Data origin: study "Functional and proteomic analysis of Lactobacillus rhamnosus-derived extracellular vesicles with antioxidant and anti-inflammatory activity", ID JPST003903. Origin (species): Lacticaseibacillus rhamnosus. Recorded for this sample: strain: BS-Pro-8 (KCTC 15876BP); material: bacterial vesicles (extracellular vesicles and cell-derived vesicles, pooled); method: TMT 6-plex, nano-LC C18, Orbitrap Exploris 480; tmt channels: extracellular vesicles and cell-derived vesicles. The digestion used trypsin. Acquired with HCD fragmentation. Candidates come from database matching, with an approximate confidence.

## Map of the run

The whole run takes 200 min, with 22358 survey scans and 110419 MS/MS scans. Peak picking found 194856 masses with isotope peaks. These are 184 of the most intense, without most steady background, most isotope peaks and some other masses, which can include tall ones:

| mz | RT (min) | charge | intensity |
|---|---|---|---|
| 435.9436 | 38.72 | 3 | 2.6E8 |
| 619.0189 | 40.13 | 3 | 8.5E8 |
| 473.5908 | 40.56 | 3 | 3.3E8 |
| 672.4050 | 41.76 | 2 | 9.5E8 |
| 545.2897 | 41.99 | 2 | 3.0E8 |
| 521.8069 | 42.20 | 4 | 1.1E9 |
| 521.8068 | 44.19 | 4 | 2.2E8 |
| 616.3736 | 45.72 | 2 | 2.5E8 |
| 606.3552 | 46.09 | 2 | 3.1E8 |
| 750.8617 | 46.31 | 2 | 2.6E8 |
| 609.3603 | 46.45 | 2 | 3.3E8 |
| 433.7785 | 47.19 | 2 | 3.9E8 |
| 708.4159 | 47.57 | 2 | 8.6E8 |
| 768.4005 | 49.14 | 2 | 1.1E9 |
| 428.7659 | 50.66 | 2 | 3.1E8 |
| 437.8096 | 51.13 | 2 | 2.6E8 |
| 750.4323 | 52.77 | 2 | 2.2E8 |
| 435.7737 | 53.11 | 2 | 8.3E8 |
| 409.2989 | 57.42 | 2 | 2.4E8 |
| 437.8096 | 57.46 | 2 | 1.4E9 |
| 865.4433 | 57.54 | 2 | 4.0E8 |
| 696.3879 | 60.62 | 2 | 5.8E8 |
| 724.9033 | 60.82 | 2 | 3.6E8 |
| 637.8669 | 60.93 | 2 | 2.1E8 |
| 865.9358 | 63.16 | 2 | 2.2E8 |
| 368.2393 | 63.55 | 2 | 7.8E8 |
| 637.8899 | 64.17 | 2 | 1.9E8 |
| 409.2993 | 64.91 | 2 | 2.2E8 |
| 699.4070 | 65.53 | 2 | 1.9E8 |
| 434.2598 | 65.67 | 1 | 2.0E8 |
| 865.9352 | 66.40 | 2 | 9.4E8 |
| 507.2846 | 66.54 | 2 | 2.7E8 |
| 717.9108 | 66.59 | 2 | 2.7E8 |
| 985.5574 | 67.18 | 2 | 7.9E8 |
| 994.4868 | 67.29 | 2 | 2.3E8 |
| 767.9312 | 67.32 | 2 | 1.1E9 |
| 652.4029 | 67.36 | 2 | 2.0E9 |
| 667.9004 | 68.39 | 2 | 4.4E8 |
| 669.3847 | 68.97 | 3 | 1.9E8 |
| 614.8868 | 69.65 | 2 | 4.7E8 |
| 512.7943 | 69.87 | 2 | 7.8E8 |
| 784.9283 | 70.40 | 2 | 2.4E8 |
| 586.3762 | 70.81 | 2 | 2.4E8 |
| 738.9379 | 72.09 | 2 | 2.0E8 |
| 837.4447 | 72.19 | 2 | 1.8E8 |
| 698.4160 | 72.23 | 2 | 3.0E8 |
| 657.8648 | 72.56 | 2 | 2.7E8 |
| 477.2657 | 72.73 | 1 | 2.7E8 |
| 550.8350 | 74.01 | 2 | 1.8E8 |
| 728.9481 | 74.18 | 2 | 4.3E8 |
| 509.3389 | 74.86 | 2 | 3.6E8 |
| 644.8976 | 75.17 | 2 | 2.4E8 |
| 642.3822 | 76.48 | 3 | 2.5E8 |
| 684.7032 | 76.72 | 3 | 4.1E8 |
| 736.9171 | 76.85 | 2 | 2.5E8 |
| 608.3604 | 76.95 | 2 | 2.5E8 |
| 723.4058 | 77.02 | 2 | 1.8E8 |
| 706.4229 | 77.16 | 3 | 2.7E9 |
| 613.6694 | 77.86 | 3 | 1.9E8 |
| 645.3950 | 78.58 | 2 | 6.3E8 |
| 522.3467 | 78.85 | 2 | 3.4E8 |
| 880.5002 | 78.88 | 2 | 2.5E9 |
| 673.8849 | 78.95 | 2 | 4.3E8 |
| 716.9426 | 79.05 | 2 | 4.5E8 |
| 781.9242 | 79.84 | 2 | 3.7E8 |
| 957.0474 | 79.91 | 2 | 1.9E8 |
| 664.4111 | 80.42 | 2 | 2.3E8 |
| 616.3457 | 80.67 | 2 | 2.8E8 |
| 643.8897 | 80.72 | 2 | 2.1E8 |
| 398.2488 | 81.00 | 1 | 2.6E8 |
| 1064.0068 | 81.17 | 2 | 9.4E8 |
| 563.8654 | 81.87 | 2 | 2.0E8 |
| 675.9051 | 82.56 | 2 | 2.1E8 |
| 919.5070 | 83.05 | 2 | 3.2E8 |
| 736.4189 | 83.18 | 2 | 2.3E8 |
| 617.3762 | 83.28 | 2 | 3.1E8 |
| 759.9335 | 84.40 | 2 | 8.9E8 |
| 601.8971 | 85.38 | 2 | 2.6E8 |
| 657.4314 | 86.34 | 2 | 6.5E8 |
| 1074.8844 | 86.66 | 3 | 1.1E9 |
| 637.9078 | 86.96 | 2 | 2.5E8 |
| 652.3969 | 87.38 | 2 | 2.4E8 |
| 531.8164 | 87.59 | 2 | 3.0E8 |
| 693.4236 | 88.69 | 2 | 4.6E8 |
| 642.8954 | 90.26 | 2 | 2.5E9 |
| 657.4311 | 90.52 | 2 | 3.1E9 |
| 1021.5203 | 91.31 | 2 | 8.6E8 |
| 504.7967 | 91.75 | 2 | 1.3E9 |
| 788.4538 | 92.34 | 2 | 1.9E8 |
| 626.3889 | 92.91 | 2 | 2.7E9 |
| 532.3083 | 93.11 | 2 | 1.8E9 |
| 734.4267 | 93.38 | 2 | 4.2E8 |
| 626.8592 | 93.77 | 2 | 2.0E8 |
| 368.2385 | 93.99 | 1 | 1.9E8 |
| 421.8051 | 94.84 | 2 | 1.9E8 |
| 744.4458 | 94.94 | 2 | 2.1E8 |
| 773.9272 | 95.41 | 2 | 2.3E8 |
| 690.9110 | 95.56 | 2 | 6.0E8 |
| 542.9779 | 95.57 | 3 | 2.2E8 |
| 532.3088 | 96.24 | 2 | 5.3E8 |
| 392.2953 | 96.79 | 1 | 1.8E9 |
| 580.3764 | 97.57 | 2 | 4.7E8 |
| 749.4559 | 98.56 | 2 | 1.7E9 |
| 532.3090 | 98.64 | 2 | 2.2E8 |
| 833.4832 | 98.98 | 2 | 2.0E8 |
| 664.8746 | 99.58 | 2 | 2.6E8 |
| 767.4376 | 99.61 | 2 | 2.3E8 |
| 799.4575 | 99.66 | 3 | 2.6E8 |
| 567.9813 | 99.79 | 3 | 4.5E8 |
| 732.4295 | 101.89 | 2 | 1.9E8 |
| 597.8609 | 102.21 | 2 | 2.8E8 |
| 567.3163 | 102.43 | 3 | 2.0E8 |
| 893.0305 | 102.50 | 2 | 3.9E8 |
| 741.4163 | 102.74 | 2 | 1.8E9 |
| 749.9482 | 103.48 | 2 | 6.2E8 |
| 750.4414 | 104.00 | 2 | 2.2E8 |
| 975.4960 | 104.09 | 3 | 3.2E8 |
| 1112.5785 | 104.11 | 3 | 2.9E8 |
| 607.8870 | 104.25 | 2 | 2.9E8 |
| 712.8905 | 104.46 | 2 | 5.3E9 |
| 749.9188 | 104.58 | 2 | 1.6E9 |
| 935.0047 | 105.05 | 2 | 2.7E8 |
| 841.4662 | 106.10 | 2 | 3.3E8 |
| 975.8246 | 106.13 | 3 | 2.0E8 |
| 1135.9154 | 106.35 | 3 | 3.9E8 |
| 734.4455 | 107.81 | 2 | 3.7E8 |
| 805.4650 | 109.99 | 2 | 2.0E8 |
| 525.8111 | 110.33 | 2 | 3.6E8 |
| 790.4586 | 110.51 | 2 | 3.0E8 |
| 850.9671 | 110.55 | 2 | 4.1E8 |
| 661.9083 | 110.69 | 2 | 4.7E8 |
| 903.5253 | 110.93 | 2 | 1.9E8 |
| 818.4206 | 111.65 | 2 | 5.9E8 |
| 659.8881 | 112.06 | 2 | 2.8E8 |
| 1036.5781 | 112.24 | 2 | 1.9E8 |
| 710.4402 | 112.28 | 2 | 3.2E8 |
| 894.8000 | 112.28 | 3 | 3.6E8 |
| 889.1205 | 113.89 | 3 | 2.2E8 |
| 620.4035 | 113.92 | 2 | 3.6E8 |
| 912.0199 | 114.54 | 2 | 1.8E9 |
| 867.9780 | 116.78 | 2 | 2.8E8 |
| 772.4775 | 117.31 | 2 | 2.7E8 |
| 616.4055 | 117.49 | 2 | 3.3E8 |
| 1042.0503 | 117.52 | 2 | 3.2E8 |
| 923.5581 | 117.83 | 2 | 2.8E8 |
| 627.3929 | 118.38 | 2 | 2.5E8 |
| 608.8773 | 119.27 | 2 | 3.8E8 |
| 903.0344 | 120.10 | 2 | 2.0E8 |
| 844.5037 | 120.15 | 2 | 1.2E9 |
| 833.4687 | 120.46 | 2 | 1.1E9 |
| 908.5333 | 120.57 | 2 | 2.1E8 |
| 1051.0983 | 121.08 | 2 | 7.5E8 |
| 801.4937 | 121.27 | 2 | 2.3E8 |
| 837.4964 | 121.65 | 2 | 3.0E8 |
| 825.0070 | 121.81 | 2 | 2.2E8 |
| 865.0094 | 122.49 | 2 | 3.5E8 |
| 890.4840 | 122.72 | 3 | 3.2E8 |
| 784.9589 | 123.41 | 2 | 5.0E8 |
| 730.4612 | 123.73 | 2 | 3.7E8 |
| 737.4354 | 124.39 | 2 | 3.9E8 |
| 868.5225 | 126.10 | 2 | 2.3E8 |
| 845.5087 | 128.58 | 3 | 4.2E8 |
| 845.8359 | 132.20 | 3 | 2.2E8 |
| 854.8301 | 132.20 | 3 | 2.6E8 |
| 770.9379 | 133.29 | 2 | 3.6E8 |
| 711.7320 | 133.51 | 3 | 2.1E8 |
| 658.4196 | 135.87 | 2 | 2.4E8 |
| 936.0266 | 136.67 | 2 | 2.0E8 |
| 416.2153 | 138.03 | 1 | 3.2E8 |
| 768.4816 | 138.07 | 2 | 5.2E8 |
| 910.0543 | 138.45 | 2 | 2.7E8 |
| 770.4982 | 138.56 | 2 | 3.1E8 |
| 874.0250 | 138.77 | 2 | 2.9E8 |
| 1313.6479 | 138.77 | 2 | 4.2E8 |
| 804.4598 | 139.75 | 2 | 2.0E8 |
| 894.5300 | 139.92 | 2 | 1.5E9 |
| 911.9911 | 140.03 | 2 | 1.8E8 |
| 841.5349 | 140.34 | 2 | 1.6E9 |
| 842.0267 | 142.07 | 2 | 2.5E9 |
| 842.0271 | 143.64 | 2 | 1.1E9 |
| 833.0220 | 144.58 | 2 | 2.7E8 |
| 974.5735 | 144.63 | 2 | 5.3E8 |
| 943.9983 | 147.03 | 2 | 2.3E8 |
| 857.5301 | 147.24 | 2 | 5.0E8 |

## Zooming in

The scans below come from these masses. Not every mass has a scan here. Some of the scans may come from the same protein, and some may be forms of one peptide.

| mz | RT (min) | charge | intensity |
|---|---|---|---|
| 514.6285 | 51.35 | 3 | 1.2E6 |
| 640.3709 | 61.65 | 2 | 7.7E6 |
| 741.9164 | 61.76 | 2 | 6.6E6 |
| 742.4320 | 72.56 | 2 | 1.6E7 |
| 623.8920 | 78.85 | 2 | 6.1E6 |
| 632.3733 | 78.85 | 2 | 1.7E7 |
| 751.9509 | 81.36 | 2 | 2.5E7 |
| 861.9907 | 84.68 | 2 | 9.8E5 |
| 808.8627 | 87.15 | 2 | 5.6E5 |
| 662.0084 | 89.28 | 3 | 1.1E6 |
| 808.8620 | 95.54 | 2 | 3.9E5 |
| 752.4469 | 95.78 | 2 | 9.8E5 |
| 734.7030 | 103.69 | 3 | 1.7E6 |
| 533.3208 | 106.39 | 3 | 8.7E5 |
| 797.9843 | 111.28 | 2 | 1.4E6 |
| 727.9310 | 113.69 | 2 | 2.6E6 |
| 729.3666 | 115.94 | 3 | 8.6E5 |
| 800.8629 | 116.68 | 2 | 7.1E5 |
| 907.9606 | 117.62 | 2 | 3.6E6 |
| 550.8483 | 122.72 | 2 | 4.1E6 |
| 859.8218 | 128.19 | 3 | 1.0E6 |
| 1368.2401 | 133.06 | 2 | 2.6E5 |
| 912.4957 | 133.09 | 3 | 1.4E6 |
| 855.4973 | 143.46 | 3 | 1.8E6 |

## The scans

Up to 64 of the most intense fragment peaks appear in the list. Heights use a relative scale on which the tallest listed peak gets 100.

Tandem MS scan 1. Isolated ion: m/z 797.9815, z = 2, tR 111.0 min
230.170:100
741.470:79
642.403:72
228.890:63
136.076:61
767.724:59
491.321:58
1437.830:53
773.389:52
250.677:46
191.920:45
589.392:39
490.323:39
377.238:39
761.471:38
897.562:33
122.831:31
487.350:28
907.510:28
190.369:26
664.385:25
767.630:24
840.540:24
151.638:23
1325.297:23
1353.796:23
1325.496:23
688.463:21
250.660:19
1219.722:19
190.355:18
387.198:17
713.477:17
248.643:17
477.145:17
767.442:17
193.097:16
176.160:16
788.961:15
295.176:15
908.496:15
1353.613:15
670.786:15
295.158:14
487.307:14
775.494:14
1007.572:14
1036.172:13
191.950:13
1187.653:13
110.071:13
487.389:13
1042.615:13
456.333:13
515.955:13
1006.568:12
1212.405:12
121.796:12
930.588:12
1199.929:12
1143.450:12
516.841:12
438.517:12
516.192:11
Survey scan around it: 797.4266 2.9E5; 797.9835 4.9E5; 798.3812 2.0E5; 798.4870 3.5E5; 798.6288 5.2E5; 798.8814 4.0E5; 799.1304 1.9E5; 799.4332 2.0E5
ID: [+229.1629]-FIVVSGVSGSGK[+229.1629]
Conf.: probable
Source protein: UvrABC system protein A (uvrA, A0AAX0K4M9)
Peak identities: 230.17 -> tag ion; 589.39 -> b3; 490.32 -> b2; 377.24 -> b1; 907.51 -> y8; 664.39 -> y5; 688.46 -> b4; 775.49 -> b5; 1007.57 -> y9+i; 1006.57 -> y9

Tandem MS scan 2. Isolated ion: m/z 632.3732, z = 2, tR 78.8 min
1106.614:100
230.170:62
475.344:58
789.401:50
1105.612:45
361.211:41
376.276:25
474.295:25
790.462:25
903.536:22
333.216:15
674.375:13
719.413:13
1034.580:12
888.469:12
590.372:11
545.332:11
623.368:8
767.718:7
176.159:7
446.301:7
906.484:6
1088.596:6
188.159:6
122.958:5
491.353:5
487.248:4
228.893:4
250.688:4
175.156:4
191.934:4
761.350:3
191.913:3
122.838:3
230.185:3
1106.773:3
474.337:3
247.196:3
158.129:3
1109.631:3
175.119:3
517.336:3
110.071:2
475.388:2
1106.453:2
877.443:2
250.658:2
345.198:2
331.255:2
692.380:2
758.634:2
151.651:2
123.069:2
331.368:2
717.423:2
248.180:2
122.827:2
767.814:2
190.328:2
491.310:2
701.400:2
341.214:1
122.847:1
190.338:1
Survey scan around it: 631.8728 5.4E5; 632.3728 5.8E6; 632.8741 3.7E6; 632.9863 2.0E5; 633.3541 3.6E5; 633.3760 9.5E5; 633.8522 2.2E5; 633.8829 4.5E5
ID: [+229.1629]-MIAEDVK[+229.1629]
Conf.: confident
Source protein: Cell division protein FtsZ (ftsZ, A0A508Z3R2)
Peak identities: 230.17 -> tag ion; 475.34 -> y2; 789.40 -> b5; 361.21 -> b1; 376.28 -> y1; 474.30 -> b2; 903.54 -> y6; 333.22 -> a1; 674.38 -> b4; 719.41 -> y4; 888.47 -> b6; 590.37 -> y3; 545.33 -> b3; 623.37 -> parent-H2O^2; 446.30 -> a2; 517.34 -> a3; 701.40 -> y4-H2O

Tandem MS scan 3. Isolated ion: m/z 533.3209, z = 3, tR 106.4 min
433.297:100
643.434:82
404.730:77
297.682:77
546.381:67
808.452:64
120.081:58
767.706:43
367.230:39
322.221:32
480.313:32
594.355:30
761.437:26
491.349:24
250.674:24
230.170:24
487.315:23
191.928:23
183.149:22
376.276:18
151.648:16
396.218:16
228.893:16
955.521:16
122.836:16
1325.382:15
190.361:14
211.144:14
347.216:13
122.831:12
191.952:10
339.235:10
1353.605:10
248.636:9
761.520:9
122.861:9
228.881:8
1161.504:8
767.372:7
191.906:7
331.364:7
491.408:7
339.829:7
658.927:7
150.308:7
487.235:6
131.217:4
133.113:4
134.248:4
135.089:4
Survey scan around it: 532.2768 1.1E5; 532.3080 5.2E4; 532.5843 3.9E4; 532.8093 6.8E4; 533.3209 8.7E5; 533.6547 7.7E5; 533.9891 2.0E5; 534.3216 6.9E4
ID: [+229.1629]-HINVDFPLGK[+229.1629]
Conf.: confident
Source protein: UvrABC system protein A (uvrA, A0AAX0K4M9)
Peak identities: 433.30 -> y2; 643.43 -> y4; 404.73 -> b5^2; 297.68 -> b3^2; 546.38 -> y3; 808.45 -> b5; 120.08 -> immonium F; 367.23 -> b1; 322.22 -> y4^2; 480.31 -> b2; 594.36 -> b3; 230.17 -> tag ion; 183.15 -> internal PL-CO; 376.28 -> y1; 396.22 -> b5-NH3^2; 955.52 -> b6; 211.14 -> internal PL; 347.22 -> b4^2; 339.24 -> a1

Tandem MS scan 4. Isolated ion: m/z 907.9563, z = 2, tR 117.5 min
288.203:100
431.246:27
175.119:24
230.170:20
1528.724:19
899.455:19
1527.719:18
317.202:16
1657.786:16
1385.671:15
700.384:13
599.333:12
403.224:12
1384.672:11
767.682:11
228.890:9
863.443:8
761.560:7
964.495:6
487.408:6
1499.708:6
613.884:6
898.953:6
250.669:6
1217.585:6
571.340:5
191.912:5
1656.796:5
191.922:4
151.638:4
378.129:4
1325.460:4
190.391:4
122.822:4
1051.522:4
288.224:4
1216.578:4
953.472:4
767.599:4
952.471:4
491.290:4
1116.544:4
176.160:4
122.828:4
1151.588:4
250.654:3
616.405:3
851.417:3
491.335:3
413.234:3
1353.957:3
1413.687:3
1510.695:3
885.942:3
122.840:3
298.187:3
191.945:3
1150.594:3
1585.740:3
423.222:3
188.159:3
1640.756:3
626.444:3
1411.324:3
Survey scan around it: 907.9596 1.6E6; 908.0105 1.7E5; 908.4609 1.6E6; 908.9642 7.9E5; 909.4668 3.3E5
ID: [+229.1629]-SNPATYTSVFDDIR
Conf.: confident
Source protein: UvrABC system protein A (uvrA, A0AAX0K4M9)
Peak identities: 288.20 -> y2; 431.25 -> b2; 175.12 -> y1; 230.17 -> tag ion; 1528.72 -> b12+i; 899.46 -> parent-NH3^2; 1527.72 -> b12; 317.20 -> b1; 1385.67 -> y12+i; 700.38 -> b5; 599.33 -> b4; 403.22 -> y3; 1384.67 -> y12; 863.44 -> b6; 964.50 -> b7; 898.95 -> parent-H2O^2; 1217.59 -> y10+i; 571.34 -> a4; 378.13 -> internal FDD; 1051.52 -> b8; 1216.58 -> y10; 953.47 -> y8+i; 952.47 -> y8; 1151.59 -> b9+i; 851.42 -> y7; 413.23 -> b2-H2O; 1510.70 -> b12-NH3; 1150.59 -> b9

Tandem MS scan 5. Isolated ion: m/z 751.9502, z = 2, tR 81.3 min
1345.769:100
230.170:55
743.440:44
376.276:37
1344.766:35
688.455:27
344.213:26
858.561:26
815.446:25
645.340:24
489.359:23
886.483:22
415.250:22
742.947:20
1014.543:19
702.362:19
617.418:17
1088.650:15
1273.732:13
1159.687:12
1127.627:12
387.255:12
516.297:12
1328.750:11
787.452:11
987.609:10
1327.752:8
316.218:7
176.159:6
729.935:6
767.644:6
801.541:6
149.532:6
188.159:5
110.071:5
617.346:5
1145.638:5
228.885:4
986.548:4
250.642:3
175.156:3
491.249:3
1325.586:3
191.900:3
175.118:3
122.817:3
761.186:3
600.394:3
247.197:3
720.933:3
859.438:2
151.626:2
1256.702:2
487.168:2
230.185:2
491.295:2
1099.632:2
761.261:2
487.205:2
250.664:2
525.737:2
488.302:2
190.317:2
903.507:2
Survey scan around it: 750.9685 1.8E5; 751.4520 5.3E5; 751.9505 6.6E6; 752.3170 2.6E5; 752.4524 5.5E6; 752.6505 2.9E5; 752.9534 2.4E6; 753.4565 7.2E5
ID: [+229.1629]-NATEGIAQLK[+229.1629]
Conf.: confident
Source protein: Cell division protein FtsZ (ftsZ, A0A508Z3R2)
Peak identities: 230.17 -> tag ion; 743.44 -> parent-NH3^2; 376.28 -> y1; 688.46 -> y4; 344.21 -> b1; 858.56 -> y6; 815.45 -> b6; 645.34 -> b4; 489.36 -> y2; 886.48 -> b7; 415.25 -> b2; 742.95 -> parent-H2O^2; 1014.54 -> b8; 702.36 -> b5; 617.42 -> y3; 1088.65 -> y8; 1159.69 -> y9; 1127.63 -> b9; 387.26 -> a2; 516.30 -> b3; 787.45 -> a6; 987.61 -> y7; 316.22 -> a1; 801.54 -> y5; 617.35 -> a4; 986.55 -> a8; 600.39 -> y3-NH3; 1099.63 -> a9; 488.30 -> a3

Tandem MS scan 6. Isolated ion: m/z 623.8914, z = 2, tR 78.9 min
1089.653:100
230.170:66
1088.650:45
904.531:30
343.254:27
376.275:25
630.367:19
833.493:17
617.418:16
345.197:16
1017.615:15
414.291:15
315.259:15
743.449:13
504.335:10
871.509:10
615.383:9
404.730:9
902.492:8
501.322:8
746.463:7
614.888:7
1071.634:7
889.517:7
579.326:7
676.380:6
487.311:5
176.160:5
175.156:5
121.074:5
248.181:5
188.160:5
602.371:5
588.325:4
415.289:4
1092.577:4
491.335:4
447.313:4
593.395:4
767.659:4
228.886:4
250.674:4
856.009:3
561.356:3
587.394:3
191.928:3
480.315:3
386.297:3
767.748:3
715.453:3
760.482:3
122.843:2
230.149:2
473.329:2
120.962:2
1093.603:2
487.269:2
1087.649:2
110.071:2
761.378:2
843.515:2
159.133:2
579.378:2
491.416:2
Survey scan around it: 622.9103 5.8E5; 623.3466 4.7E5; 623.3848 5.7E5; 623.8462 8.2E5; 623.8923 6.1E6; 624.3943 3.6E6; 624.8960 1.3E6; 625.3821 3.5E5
ID: [+229.1629]-LASELQK[+229.1629]
Conf.: confident
Source protein: UvrABC system protein A (uvrA, A0AAX0K4M9)
Peak identities: 230.17 -> tag ion; 904.53 -> y6; 343.25 -> b1; 376.28 -> y1; 630.37 -> b4; 833.49 -> y5; 617.42 -> y3; 414.29 -> b2; 315.26 -> a1; 743.45 -> b5; 504.34 -> y2; 871.51 -> b6; 615.38 -> parent-NH3^2; 501.32 -> b3; 746.46 -> y4; 614.89 -> parent-H2O^2; 487.31 -> y2-NH3; 602.37 -> a4; 386.30 -> a2; 715.45 -> a5; 473.33 -> a3; 843.52 -> a6

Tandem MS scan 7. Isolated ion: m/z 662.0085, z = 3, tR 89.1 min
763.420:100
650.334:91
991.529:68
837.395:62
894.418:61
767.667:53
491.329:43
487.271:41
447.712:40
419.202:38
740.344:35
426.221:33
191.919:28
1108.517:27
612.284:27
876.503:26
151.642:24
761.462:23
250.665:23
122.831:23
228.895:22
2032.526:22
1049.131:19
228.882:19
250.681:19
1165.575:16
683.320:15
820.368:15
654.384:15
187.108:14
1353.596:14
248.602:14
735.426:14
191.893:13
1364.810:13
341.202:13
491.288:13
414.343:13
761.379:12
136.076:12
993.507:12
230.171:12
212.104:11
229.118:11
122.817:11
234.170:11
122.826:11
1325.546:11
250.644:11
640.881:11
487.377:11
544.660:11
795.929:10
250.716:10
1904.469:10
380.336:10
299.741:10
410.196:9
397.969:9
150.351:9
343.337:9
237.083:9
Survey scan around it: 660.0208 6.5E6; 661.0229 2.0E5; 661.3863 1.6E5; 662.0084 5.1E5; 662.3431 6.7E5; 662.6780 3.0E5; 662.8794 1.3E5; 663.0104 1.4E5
ID: [+229.1629]-AADYLIDVGPGAGEHGGR
Conf.: confident
Source protein: UvrABC system protein A (uvrA, A0AAX0K4M9)
Peak identities: 763.42 -> b5; 650.33 -> b4; 991.53 -> b7; 837.40 -> y9; 894.42 -> y10; 487.27 -> b3; 447.71 -> y10^2; 419.20 -> y9^2; 740.34 -> y8; 426.22 -> y4; 1108.52 -> y12; 612.28 -> y6; 876.50 -> b6; 683.32 -> y7; 820.37 -> y9-NH3; 735.43 -> a5; 136.08 -> immonium Y; 230.17 -> tag ion; 212.10 -> internal GPG; 229.12 -> internal ID; 410.20 -> y9-H2O^2

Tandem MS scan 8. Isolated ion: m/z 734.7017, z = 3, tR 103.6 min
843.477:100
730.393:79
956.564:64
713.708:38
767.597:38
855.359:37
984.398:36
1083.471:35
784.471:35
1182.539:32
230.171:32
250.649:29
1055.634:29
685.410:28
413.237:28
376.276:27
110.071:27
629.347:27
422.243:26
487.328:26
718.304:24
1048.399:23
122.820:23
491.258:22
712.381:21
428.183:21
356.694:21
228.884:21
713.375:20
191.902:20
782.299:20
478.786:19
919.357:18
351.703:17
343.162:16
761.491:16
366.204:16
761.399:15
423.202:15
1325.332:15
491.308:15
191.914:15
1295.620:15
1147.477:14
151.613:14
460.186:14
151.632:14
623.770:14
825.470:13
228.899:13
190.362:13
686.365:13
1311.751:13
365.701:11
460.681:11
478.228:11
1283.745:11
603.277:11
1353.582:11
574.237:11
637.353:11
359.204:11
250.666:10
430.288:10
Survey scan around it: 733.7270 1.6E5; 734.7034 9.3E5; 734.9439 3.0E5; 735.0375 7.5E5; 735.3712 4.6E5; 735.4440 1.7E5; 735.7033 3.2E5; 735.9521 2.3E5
ID: [+229.1629]-DLGNTLIVVEHDEDTM[+15.9949]R
Conf.: confident
Source protein: UvrABC system protein A (uvrA, A0AAX0K4M9)
Peak identities: 843.48 -> b6; 730.39 -> b5; 956.56 -> b7; 855.36 -> y7-CH4SO; 984.40 -> y8-CH4SO; 1083.47 -> y9-CH4SO; 1182.54 -> y10-CH4SO; 230.17 -> tag ion; 1055.63 -> b8; 110.07 -> immonium H; 629.35 -> b4; 718.30 -> y6-CH4SO; 1048.40 -> y8; 712.38 -> b5-H2O; 428.18 -> y7-CH4SO^2; 713.38 -> b5-NH3; 782.30 -> y6; 919.36 -> y7; 423.20 -> y3; 1295.62 -> y11-CH4SO; 1147.48 -> y9; 460.19 -> y7^2; 623.77 -> y10^2; 825.47 -> b6-H2O; 1283.75 -> b10; 603.28 -> y5-CH4SO; 574.24 -> y9^2; 359.20 -> y3-CH4SO; 430.29 -> a2

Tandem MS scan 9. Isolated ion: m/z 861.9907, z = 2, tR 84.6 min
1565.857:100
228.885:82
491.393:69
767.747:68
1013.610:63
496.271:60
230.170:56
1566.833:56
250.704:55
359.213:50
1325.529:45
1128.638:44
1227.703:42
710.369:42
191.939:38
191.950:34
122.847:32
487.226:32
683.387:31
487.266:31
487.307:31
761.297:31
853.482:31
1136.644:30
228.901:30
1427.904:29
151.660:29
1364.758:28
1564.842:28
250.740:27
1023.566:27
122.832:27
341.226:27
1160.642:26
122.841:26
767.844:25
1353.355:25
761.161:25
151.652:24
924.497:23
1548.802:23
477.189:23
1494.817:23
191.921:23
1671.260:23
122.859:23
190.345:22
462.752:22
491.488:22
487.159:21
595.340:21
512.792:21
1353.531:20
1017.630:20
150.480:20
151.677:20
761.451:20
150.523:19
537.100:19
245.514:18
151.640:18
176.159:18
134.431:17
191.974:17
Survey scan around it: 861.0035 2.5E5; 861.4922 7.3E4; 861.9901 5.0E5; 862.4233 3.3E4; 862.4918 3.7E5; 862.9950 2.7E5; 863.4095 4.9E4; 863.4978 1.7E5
ID: [+229.1629]-EHVDTLVIIANNR
Conf.: confident
Source protein: Cell division protein FtsZ (ftsZ, A0A508Z3R2)
Peak identities: 1013.61 -> y9; 496.27 -> b2; 230.17 -> tag ion; 359.21 -> b1; 1128.64 -> y10; 1227.70 -> y11; 710.37 -> b4; 683.39 -> y6-NH3; 853.48 -> parent-NH3^2; 1136.64 -> b8; 1364.76 -> y12; 1023.57 -> b7; 924.50 -> b6; 462.75 -> b6^2; 595.34 -> b3

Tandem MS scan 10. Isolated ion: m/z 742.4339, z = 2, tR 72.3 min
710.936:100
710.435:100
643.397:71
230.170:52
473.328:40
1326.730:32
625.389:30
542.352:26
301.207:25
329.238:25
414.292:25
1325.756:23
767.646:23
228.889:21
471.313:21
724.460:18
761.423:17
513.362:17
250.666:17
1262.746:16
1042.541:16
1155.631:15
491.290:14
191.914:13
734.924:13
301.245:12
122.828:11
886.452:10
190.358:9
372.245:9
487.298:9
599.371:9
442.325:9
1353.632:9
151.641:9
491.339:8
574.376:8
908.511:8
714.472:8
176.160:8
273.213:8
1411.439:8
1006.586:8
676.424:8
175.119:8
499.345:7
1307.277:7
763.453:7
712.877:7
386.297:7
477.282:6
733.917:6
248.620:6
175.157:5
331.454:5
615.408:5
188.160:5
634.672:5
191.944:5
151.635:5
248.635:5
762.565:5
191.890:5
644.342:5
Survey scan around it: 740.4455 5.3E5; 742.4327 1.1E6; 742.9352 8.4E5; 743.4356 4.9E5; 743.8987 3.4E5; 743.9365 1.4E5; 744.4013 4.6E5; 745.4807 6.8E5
ID: [+229.1629]-VIGVGGAGGNAINR
Conf.: likely
Other possibilities: [+229.1629]-AIVYSM[+15.9949]TPK[+229.1629], unlikely
Source protein: Cell division protein FtsZ (ftsZ, A0A508Z3R2), if the peptide is right
Peak identities, assuming the first: 230.17 -> tag ion; 329.24 -> b1; 1042.54 -> y12; 1155.63 -> y13; 301.25 -> a1; 886.45 -> y10; 442.33 -> b2; 175.12 -> y1; 499.35 -> b3; 733.92 -> parent-NH3^2; 644.34 -> y6

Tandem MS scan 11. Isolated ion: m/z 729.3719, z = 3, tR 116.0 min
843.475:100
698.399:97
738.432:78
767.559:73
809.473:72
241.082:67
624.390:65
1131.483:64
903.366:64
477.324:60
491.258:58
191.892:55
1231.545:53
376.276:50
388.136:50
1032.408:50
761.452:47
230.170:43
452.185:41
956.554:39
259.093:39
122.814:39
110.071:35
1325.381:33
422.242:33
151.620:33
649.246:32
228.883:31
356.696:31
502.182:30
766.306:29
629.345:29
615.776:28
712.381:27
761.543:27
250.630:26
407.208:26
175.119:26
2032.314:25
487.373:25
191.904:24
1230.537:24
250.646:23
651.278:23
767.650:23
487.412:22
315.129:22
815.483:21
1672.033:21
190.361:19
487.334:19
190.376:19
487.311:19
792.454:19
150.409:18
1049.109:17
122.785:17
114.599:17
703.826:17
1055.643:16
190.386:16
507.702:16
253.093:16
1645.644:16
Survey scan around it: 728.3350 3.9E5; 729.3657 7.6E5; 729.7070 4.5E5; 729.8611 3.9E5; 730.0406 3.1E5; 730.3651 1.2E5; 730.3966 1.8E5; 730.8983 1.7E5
Against scan 8, this peptide measures about 15.99 Da lighter. Shared peaks include that scan's b4, b6, b7 and b8. Moved by the same mass, divided by the ion's charge: that scan's y3 to 407.21, y6 to 766.31, y7 to 903.37, y7^2 to 452.19, y8 to 1032.41.
ID: [+229.1629]-DLGNTLIVVEHDEDTMR
Conf.: confident
Source protein: UvrABC system protein A (uvrA, A0AAX0K4M9)
Peak identities: 843.48 -> b6; 1131.48 -> y9; 903.37 -> y7; 1032.41 -> y8; 230.17 -> tag ion; 452.19 -> y7^2; 956.55 -> b7; 110.07 -> immonium H; 766.31 -> y6; 629.35 -> b4; 615.78 -> y10^2; 712.38 -> b5-H2O; 407.21 -> y3; 175.12 -> y1; 1230.54 -> y10; 651.28 -> y5; 815.48 -> a6; 487.31 -> a3; 1055.64 -> b8; 507.70 -> y8-H2O^2

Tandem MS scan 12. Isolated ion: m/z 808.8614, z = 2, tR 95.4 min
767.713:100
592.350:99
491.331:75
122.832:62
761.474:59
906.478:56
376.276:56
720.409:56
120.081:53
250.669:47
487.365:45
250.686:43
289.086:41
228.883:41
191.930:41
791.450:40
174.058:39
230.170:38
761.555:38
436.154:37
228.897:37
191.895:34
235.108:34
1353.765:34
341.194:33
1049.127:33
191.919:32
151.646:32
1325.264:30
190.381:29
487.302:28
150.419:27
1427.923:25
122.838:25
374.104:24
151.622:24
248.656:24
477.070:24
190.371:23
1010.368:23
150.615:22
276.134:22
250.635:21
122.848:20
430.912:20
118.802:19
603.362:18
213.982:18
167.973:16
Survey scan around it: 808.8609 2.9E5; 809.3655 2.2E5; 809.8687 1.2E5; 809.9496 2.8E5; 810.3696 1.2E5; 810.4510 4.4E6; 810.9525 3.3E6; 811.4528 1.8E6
ID: [+42.0106]-MDFQM[+15.9949]DAQSEK[+229.1629]
Conf.: confident
Source protein: Cell division protein FtsZ (ftsZ, A0A508Z3R2)
Peak identities: 592.35 -> y3; 906.48 -> y6; 376.28 -> y1; 720.41 -> y4; 120.08 -> immonium F; 289.09 -> b2; 791.45 -> y5; 174.06 -> b1; 230.17 -> tag ion; 436.15 -> b3

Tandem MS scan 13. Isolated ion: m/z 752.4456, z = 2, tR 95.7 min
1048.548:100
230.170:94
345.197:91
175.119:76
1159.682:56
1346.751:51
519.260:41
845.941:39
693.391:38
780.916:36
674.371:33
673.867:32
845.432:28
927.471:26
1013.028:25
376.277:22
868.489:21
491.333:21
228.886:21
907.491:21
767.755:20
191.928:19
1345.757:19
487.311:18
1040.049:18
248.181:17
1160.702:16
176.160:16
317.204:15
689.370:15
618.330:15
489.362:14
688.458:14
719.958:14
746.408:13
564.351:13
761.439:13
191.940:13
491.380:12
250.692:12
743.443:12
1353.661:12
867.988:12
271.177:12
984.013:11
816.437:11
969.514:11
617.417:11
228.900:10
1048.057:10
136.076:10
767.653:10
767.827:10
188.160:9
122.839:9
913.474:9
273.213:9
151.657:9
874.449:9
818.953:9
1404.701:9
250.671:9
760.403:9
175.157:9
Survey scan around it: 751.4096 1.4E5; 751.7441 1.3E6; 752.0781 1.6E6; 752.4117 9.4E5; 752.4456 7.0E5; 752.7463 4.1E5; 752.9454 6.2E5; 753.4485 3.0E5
Relative to scan 5, this peptide measures about 0.99 Da heavier. The peaks in common include scan 5's y1, y2, y3, y4 and y9. Moved by the same mass: scan 5's b1 to 345.20, b6 to 816.44.
ID: [+229.1629]-N[+0.9840]ATEGIAQLK[+229.1629]
Conf.: confident
Source protein: Cell division protein FtsZ (ftsZ, A0A508Z3R2)
Peak identities: 230.17 -> tag ion; 345.20 -> b1; 1159.68 -> y9; 376.28 -> y1; 317.20 -> a1; 489.36 -> y2; 688.46 -> y4; 743.44 -> parent-H2O^2; 816.44 -> b6; 617.42 -> y3

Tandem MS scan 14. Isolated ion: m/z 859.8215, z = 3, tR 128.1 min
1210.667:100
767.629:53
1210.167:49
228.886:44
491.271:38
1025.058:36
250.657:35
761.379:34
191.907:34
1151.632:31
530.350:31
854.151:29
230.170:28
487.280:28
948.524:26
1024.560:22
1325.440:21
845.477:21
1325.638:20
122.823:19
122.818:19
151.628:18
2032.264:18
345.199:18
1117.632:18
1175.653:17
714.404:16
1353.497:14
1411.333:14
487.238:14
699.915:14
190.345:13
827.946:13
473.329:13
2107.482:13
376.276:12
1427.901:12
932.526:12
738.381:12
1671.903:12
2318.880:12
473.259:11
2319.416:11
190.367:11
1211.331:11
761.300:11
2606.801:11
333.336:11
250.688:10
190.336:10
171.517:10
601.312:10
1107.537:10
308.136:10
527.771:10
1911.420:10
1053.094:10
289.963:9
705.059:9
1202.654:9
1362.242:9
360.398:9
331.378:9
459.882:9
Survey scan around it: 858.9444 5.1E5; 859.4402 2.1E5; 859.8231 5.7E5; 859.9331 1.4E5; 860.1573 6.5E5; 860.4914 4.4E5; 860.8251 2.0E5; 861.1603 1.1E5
ID: [+229.1629]-DQGALTVGVVTRPFTFEGPK[+229.1629]
Conf.: probable
Source protein: Cell division protein FtsZ (ftsZ, A0A508Z3R2)
Peak identities: 1025.06 -> b17^2+i; 1151.63 -> y8; 530.35 -> y3; 854.15 -> parent-NH3^3; 230.17 -> tag ion; 1024.56 -> b17^2; 345.20 -> b1; 714.40 -> b5; 473.33 -> y2; 376.28 -> y1; 932.53 -> y15^2; 473.26 -> b2; 601.31 -> b4; 1053.09 -> y18^2

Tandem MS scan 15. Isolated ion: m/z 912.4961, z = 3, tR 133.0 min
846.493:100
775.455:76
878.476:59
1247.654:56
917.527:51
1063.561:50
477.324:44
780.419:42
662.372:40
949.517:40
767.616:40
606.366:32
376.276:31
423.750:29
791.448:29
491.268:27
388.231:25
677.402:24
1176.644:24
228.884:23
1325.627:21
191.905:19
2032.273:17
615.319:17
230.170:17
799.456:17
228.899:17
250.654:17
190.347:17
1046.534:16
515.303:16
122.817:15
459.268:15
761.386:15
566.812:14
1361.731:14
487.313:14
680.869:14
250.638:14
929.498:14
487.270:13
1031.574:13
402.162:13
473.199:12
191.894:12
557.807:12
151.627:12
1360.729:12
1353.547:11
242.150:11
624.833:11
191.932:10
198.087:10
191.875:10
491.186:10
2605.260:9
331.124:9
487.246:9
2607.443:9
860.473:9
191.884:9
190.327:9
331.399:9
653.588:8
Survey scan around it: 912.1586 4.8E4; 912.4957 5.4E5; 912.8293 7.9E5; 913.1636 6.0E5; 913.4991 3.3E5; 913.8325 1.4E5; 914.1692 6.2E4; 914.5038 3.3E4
ID: [+229.1629]-GVEFIAANTDLQALNASNAETK[+229.1629]
Conf.: confident
Source protein: Cell division protein FtsZ (ftsZ, A0A508Z3R2)
Peak identities: 846.49 -> b6; 775.46 -> b5; 878.48 -> y6; 1247.65 -> b10; 917.53 -> b7; 1063.56 -> y8; 477.32 -> y2; 662.37 -> b4; 949.52 -> y7; 606.37 -> y3; 376.28 -> y1; 791.45 -> y5; 677.40 -> y4; 1176.64 -> y9; 230.17 -> tag ion; 1046.53 -> y8-NH3; 515.30 -> b3; 1361.73 -> b11+i; 487.31 -> a3; 1031.57 -> b8; 402.16 -> internal ANTD; 1360.73 -> b11; 242.15 -> internal LQ; 331.12 -> internal NTD; 860.47 -> y6-H2O

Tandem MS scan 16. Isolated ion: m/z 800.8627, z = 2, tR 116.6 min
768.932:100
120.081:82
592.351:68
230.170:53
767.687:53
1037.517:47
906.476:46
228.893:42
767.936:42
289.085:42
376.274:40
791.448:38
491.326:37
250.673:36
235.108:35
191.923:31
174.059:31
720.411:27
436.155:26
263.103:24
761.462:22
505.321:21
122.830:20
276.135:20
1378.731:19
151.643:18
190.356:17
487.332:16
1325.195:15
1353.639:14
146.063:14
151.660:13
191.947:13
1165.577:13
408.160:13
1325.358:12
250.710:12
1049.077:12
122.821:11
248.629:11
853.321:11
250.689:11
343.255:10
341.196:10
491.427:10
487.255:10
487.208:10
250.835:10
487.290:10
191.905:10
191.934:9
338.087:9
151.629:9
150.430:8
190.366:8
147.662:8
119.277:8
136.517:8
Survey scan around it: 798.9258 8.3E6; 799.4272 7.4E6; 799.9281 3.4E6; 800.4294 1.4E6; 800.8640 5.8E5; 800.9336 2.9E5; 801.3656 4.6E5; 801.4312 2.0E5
Compared with scan 12, the neutral mass is about 16.00 Da lighter. Recurring here: scan 12's b1, b2, b3, y1, y3, y4, y5 and y6.
ID: [+42.0106]-MDFQMDAQSEK[+229.1629]
Conf.: confident
Source protein: Cell division protein FtsZ (ftsZ, A0A508Z3R2)
Peak identities: 120.08 -> immonium F; 592.35 -> y3; 230.17 -> tag ion; 1037.52 -> y7; 906.48 -> y6; 289.09 -> b2; 376.27 -> y1; 791.45 -> y5; 174.06 -> b1; 720.41 -> y4; 436.16 -> b3; 505.32 -> y2; 146.06 -> a1; 1165.58 -> y8; 408.16 -> a3

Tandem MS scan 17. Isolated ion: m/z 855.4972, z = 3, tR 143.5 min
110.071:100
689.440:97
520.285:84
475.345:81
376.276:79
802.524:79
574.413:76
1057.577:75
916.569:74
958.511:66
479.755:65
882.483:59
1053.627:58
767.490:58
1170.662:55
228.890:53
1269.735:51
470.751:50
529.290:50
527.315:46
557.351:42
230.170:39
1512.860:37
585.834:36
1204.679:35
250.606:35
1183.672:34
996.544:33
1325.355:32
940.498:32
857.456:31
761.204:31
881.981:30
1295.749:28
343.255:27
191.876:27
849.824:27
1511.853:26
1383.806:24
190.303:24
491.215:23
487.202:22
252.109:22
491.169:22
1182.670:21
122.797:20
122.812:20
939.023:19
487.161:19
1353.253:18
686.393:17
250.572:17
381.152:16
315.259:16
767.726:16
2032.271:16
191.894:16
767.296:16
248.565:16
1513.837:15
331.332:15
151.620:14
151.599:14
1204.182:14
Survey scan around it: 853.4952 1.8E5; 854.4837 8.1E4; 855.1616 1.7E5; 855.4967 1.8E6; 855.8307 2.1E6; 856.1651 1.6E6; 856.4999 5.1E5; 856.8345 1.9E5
ID: [+229.1629]-LVDEGNTVLVIEHNLDVVK[+229.1629]
Conf.: confident
Source protein: UvrABC system protein A (uvrA, A0AAX0K4M9)
Peak identities: 110.07 -> immonium H; 689.44 -> y4; 475.35 -> y2; 376.28 -> y1; 802.52 -> y5; 574.41 -> y3; 1057.58 -> b8; 916.57 -> y6; 958.51 -> b7; 882.48 -> b14^2+i; 1053.63 -> y7; 1170.66 -> b9; 1269.74 -> b10; 527.32 -> y7^2; 557.35 -> b3; 230.17 -> tag ion; 1512.86 -> b12+i; 940.50 -> b7-H2O; 857.46 -> b6; 881.98 -> b14^2; 1295.75 -> y9; 343.26 -> b1; 849.82 -> parent-NH3^3; 1511.85 -> b12; 252.11 -> internal HN; 1182.67 -> y8; 686.39 -> b4; 381.15 -> internal EHN; 315.26 -> a1

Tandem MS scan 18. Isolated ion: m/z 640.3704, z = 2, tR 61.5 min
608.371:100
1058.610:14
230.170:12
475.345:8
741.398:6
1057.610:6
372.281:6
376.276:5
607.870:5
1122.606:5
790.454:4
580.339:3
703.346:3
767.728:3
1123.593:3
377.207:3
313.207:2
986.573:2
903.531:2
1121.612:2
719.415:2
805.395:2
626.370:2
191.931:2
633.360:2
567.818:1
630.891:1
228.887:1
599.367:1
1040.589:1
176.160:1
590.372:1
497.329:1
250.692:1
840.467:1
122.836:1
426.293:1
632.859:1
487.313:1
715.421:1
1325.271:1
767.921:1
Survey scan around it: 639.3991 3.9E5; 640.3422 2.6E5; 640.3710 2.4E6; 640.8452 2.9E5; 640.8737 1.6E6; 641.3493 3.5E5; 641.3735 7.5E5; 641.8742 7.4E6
Against scan 2, this peptide measures about 15.99 Da heavier. The peaks in common include that scan's y1, y2, y3, y4 and y6. Moved by the same mass: that scan's b1 to 377.21, b5 to 805.40.
ID: [+229.1629]-M[+15.9949]IAEDVK[+229.1629]
Conf.: probable
Source protein: Cell division protein FtsZ (ftsZ, A0A508Z3R2)
Peak identities: 608.37 -> parent-CH4SO^2; 230.17 -> tag ion; 475.35 -> y2; 741.40 -> b5-CH4SO; 376.28 -> y1; 790.45 -> y5; 377.21 -> b1; 903.53 -> y6; 719.42 -> y4; 805.40 -> b5; 626.37 -> b4-CH4SO; 590.37 -> y3; 497.33 -> b3-CH4SO; 840.47 -> b6-CH4SO; 426.29 -> b2-CH4SO

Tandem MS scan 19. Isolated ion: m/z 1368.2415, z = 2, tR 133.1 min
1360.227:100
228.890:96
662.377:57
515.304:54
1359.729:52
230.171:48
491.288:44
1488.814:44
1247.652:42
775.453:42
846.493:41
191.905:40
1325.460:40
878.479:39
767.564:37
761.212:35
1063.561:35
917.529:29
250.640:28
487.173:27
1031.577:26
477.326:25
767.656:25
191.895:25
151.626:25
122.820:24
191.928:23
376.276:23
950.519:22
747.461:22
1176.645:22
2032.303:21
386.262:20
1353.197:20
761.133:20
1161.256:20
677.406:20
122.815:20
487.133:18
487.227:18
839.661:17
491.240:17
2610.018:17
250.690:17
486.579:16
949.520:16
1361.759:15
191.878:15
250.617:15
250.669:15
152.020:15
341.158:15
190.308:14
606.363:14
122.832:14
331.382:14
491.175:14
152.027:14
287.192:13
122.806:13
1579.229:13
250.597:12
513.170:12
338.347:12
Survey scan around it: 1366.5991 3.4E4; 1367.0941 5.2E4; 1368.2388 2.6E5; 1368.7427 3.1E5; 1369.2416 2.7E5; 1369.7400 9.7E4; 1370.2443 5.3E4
Same neutral mass as scan 15, in a different charge state and at about the same time. The peaks in common include scan 15's y1, y2, y3, y4, y6, y7, y8 and y9.
ID: [+229.1629]-GVEFIAANTDLQALNASNAETK[+229.1629]
Conf.: confident
Source protein: Cell division protein FtsZ (ftsZ, A0A508Z3R2)
Peak identities: 1360.23 -> parent-NH3^2+i; 662.38 -> b4; 515.30 -> b3; 1359.73 -> parent-NH3^2; 230.17 -> tag ion; 1488.81 -> b12; 1247.65 -> b10; 775.45 -> b5; 846.49 -> b6; 878.48 -> y6; 1063.56 -> y8; 917.53 -> b7; 1031.58 -> b8; 477.33 -> y2; 376.28 -> y1; 747.46 -> a5; 1176.65 -> y9; 386.26 -> b2; 677.41 -> y4; 949.52 -> y7; 606.36 -> y3; 287.19 -> b1

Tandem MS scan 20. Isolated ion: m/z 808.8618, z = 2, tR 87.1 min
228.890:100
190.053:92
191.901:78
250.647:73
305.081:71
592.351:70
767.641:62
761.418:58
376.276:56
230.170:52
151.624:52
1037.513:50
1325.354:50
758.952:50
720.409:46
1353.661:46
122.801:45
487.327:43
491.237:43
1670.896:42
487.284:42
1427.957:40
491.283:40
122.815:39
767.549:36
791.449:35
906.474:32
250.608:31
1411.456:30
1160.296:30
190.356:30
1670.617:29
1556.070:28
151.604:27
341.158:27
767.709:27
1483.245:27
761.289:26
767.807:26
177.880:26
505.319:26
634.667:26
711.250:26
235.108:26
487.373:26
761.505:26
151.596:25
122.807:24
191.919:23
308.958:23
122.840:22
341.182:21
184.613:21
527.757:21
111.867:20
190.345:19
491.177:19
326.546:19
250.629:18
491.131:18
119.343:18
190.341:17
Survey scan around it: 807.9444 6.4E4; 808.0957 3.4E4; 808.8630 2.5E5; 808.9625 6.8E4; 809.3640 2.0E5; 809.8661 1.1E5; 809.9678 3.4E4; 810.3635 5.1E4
The same precursor as scan 12, but 8 min earlier. A modification may sit on another residue here, which would move the fragments between the two sites. Shared peaks include that scan's y1, y3, y4, y5 and y6.
ID: [+42.0106]-M[+15.9949]DFQMDAQSEK[+229.1629]
Conf.: confident
Source protein: Cell division protein FtsZ (ftsZ, A0A508Z3R2)
Peak identities: 190.05 -> b1; 305.08 -> b2; 592.35 -> y3; 376.28 -> y1; 230.17 -> tag ion; 1037.51 -> y7; 720.41 -> y4; 791.45 -> y5; 906.47 -> y6; 505.32 -> y2; 711.25 -> b5

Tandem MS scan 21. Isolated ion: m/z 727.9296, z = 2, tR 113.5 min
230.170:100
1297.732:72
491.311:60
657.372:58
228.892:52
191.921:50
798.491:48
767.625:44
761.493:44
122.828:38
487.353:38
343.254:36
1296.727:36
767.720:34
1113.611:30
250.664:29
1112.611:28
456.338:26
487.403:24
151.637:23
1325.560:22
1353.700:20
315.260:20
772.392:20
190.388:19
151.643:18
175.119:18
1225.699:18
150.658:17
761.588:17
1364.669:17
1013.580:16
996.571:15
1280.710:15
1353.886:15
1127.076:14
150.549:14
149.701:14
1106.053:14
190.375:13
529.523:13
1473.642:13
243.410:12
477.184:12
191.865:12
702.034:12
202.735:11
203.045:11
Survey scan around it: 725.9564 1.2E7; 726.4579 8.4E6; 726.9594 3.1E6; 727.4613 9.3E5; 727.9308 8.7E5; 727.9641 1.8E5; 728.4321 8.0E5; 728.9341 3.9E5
ID: [+229.1629]-LINIDQSPIGR
Conf.: probable
Source protein: UvrABC system protein A (uvrA, A0AAX0K4M9)
Peak identities: 230.17 -> tag ion; 657.37 -> y6; 798.49 -> b5; 343.25 -> b1; 1113.61 -> y10+i; 1112.61 -> y10; 456.34 -> b2; 315.26 -> a1; 772.39 -> y7; 175.12 -> y1; 1013.58 -> b7

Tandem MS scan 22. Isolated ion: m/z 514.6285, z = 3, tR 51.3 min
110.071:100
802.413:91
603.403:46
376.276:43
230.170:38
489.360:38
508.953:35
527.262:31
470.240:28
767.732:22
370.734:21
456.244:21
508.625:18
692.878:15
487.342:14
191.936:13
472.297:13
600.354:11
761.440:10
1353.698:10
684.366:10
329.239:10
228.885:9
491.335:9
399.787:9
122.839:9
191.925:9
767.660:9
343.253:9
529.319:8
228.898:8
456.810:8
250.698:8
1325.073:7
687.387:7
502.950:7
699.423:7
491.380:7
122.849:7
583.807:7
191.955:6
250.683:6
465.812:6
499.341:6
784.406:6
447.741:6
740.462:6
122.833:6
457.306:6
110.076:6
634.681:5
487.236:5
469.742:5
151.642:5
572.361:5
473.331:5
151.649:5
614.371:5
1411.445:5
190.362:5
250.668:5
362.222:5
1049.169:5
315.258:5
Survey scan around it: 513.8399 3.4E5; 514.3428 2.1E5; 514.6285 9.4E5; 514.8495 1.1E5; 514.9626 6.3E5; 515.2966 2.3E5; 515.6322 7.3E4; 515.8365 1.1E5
ID: [+229.1629]-LEGASDHNLK[+229.1629]
Conf.: confident
Source protein: UvrABC system protein A (uvrA, A0AAX0K4M9)
Peak identities: 110.07 -> immonium H; 802.41 -> b6; 603.40 -> y3; 376.28 -> y1; 230.17 -> tag ion; 489.36 -> y2; 508.95 -> parent-NH3^3; 527.26 -> b8^2; 470.24 -> b7^2; 370.73 -> y4^2; 508.63 -> parent-H2O^3; 472.30 -> b2; 600.35 -> b4; 343.25 -> b1; 529.32 -> b3; 687.39 -> b5; 583.81 -> b9^2; 784.41 -> b6-H2O; 740.46 -> y4; 572.36 -> a4; 362.22 -> y4-NH3^2; 315.26 -> a1

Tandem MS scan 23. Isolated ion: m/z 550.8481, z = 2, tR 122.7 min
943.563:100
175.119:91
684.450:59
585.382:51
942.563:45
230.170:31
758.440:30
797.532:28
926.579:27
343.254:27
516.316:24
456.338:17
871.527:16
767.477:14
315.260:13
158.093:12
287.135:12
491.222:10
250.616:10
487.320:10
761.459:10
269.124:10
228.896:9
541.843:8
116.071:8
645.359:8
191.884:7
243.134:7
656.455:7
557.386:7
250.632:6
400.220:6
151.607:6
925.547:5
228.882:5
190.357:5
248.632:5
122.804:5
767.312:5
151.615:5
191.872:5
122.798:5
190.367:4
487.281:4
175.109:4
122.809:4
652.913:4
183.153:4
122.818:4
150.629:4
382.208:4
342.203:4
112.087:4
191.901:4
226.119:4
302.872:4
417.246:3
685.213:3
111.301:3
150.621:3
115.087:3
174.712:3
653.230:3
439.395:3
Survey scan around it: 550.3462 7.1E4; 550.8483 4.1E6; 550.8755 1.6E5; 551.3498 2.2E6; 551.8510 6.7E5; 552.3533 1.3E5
ID: [+229.1629]-LLEVLER
Conf.: confident
Source protein: UvrABC system protein A (uvrA, A0AAX0K4M9)
Peak identities: 175.12 -> y1; 684.45 -> b4; 585.38 -> b3; 230.17 -> tag ion; 758.44 -> y6; 797.53 -> b5; 926.58 -> b6; 343.25 -> b1; 516.32 -> y4; 456.34 -> b2; 315.26 -> a1; 158.09 -> y1-NH3; 287.14 -> y2-NH3; 541.84 -> parent-H2O^2; 645.36 -> y5; 243.13 -> internal LE; 656.46 -> a4; 557.39 -> a3; 400.22 -> y3-NH3; 342.20 -> internal LEV; 112.09 -> immonium R-NH3; 417.25 -> y3

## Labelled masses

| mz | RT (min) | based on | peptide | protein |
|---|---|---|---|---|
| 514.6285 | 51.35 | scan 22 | [+229.1629]-LEGASDHNLK[+229.1629] | uvrA |
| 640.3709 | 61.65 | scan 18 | [+229.1629]-M[+15.9949]IAEDVK[+229.1629] | ftsZ |
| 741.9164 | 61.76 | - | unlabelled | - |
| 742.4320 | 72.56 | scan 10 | [+229.1629]-VIGVGGAGGNAINR (uncertain) | ftsZ, if the peptide is right |
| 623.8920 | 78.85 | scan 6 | [+229.1629]-LASELQK[+229.1629] | uvrA |
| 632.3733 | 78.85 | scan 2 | [+229.1629]-MIAEDVK[+229.1629] | ftsZ |
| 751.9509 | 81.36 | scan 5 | [+229.1629]-NATEGIAQLK[+229.1629] | ftsZ |
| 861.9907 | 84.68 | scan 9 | [+229.1629]-EHVDTLVIIANNR | ftsZ |
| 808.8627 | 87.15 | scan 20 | [+42.0106]-M[+15.9949]DFQMDAQSEK[+229.1629] | ftsZ |
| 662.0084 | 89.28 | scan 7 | [+229.1629]-AADYLIDVGPGAGEHGGR | uvrA |
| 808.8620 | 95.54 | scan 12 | [+42.0106]-MDFQM[+15.9949]DAQSEK[+229.1629] | ftsZ |
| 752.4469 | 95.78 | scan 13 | [+229.1629]-N[+0.9840]ATEGIAQLK[+229.1629] | ftsZ |
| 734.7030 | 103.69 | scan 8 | [+229.1629]-DLGNTLIVVEHDEDTM[+15.9949]R | uvrA |
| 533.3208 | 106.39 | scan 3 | [+229.1629]-HINVDFPLGK[+229.1629] | uvrA |
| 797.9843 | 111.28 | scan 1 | [+229.1629]-FIVVSGVSGSGK[+229.1629] | uvrA |
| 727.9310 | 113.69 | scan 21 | [+229.1629]-LINIDQSPIGR | uvrA |
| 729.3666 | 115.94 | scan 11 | [+229.1629]-DLGNTLIVVEHDEDTMR | uvrA |
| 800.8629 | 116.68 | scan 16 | [+42.0106]-MDFQMDAQSEK[+229.1629] | ftsZ |
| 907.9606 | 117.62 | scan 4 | [+229.1629]-SNPATYTSVFDDIR | uvrA |
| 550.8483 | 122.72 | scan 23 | [+229.1629]-LLEVLER | uvrA |
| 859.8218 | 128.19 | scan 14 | [+229.1629]-DQGALTVGVVTRPFTFEGPK[+229.1629] | ftsZ |
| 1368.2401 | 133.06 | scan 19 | [+229.1629]-GVEFIAANTDLQALNASNAETK[+229.1629] | ftsZ |
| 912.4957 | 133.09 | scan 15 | [+229.1629]-GVEFIAANTDLQALNASNAETK[+229.1629] | ftsZ |
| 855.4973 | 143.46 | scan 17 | [+229.1629]-LVDEGNTVLVIEHNLDVVK[+229.1629] | uvrA |

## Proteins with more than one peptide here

- Scans 1, 3, 4, 6, 7, 8, 11, 17, 21, 22 and 23: 10 peptides of UvrABC system protein A (uvrA, A0AAX0K4M9). These scans cover residues 536-570, 614-645, 683-693, 697-710, 838-844 and 869-894 of its 964 residues.
- Scans 2, 5, 9, 12, 13, 14, 15, 16, 18, 19 and 20: 6 peptides of Cell division protein FtsZ (ftsZ, A0A508Z3R2). These scans cover residues 1-11, 31-59, 124-143 and 147-169 of its 421 residues. Scan 10 may belong here too.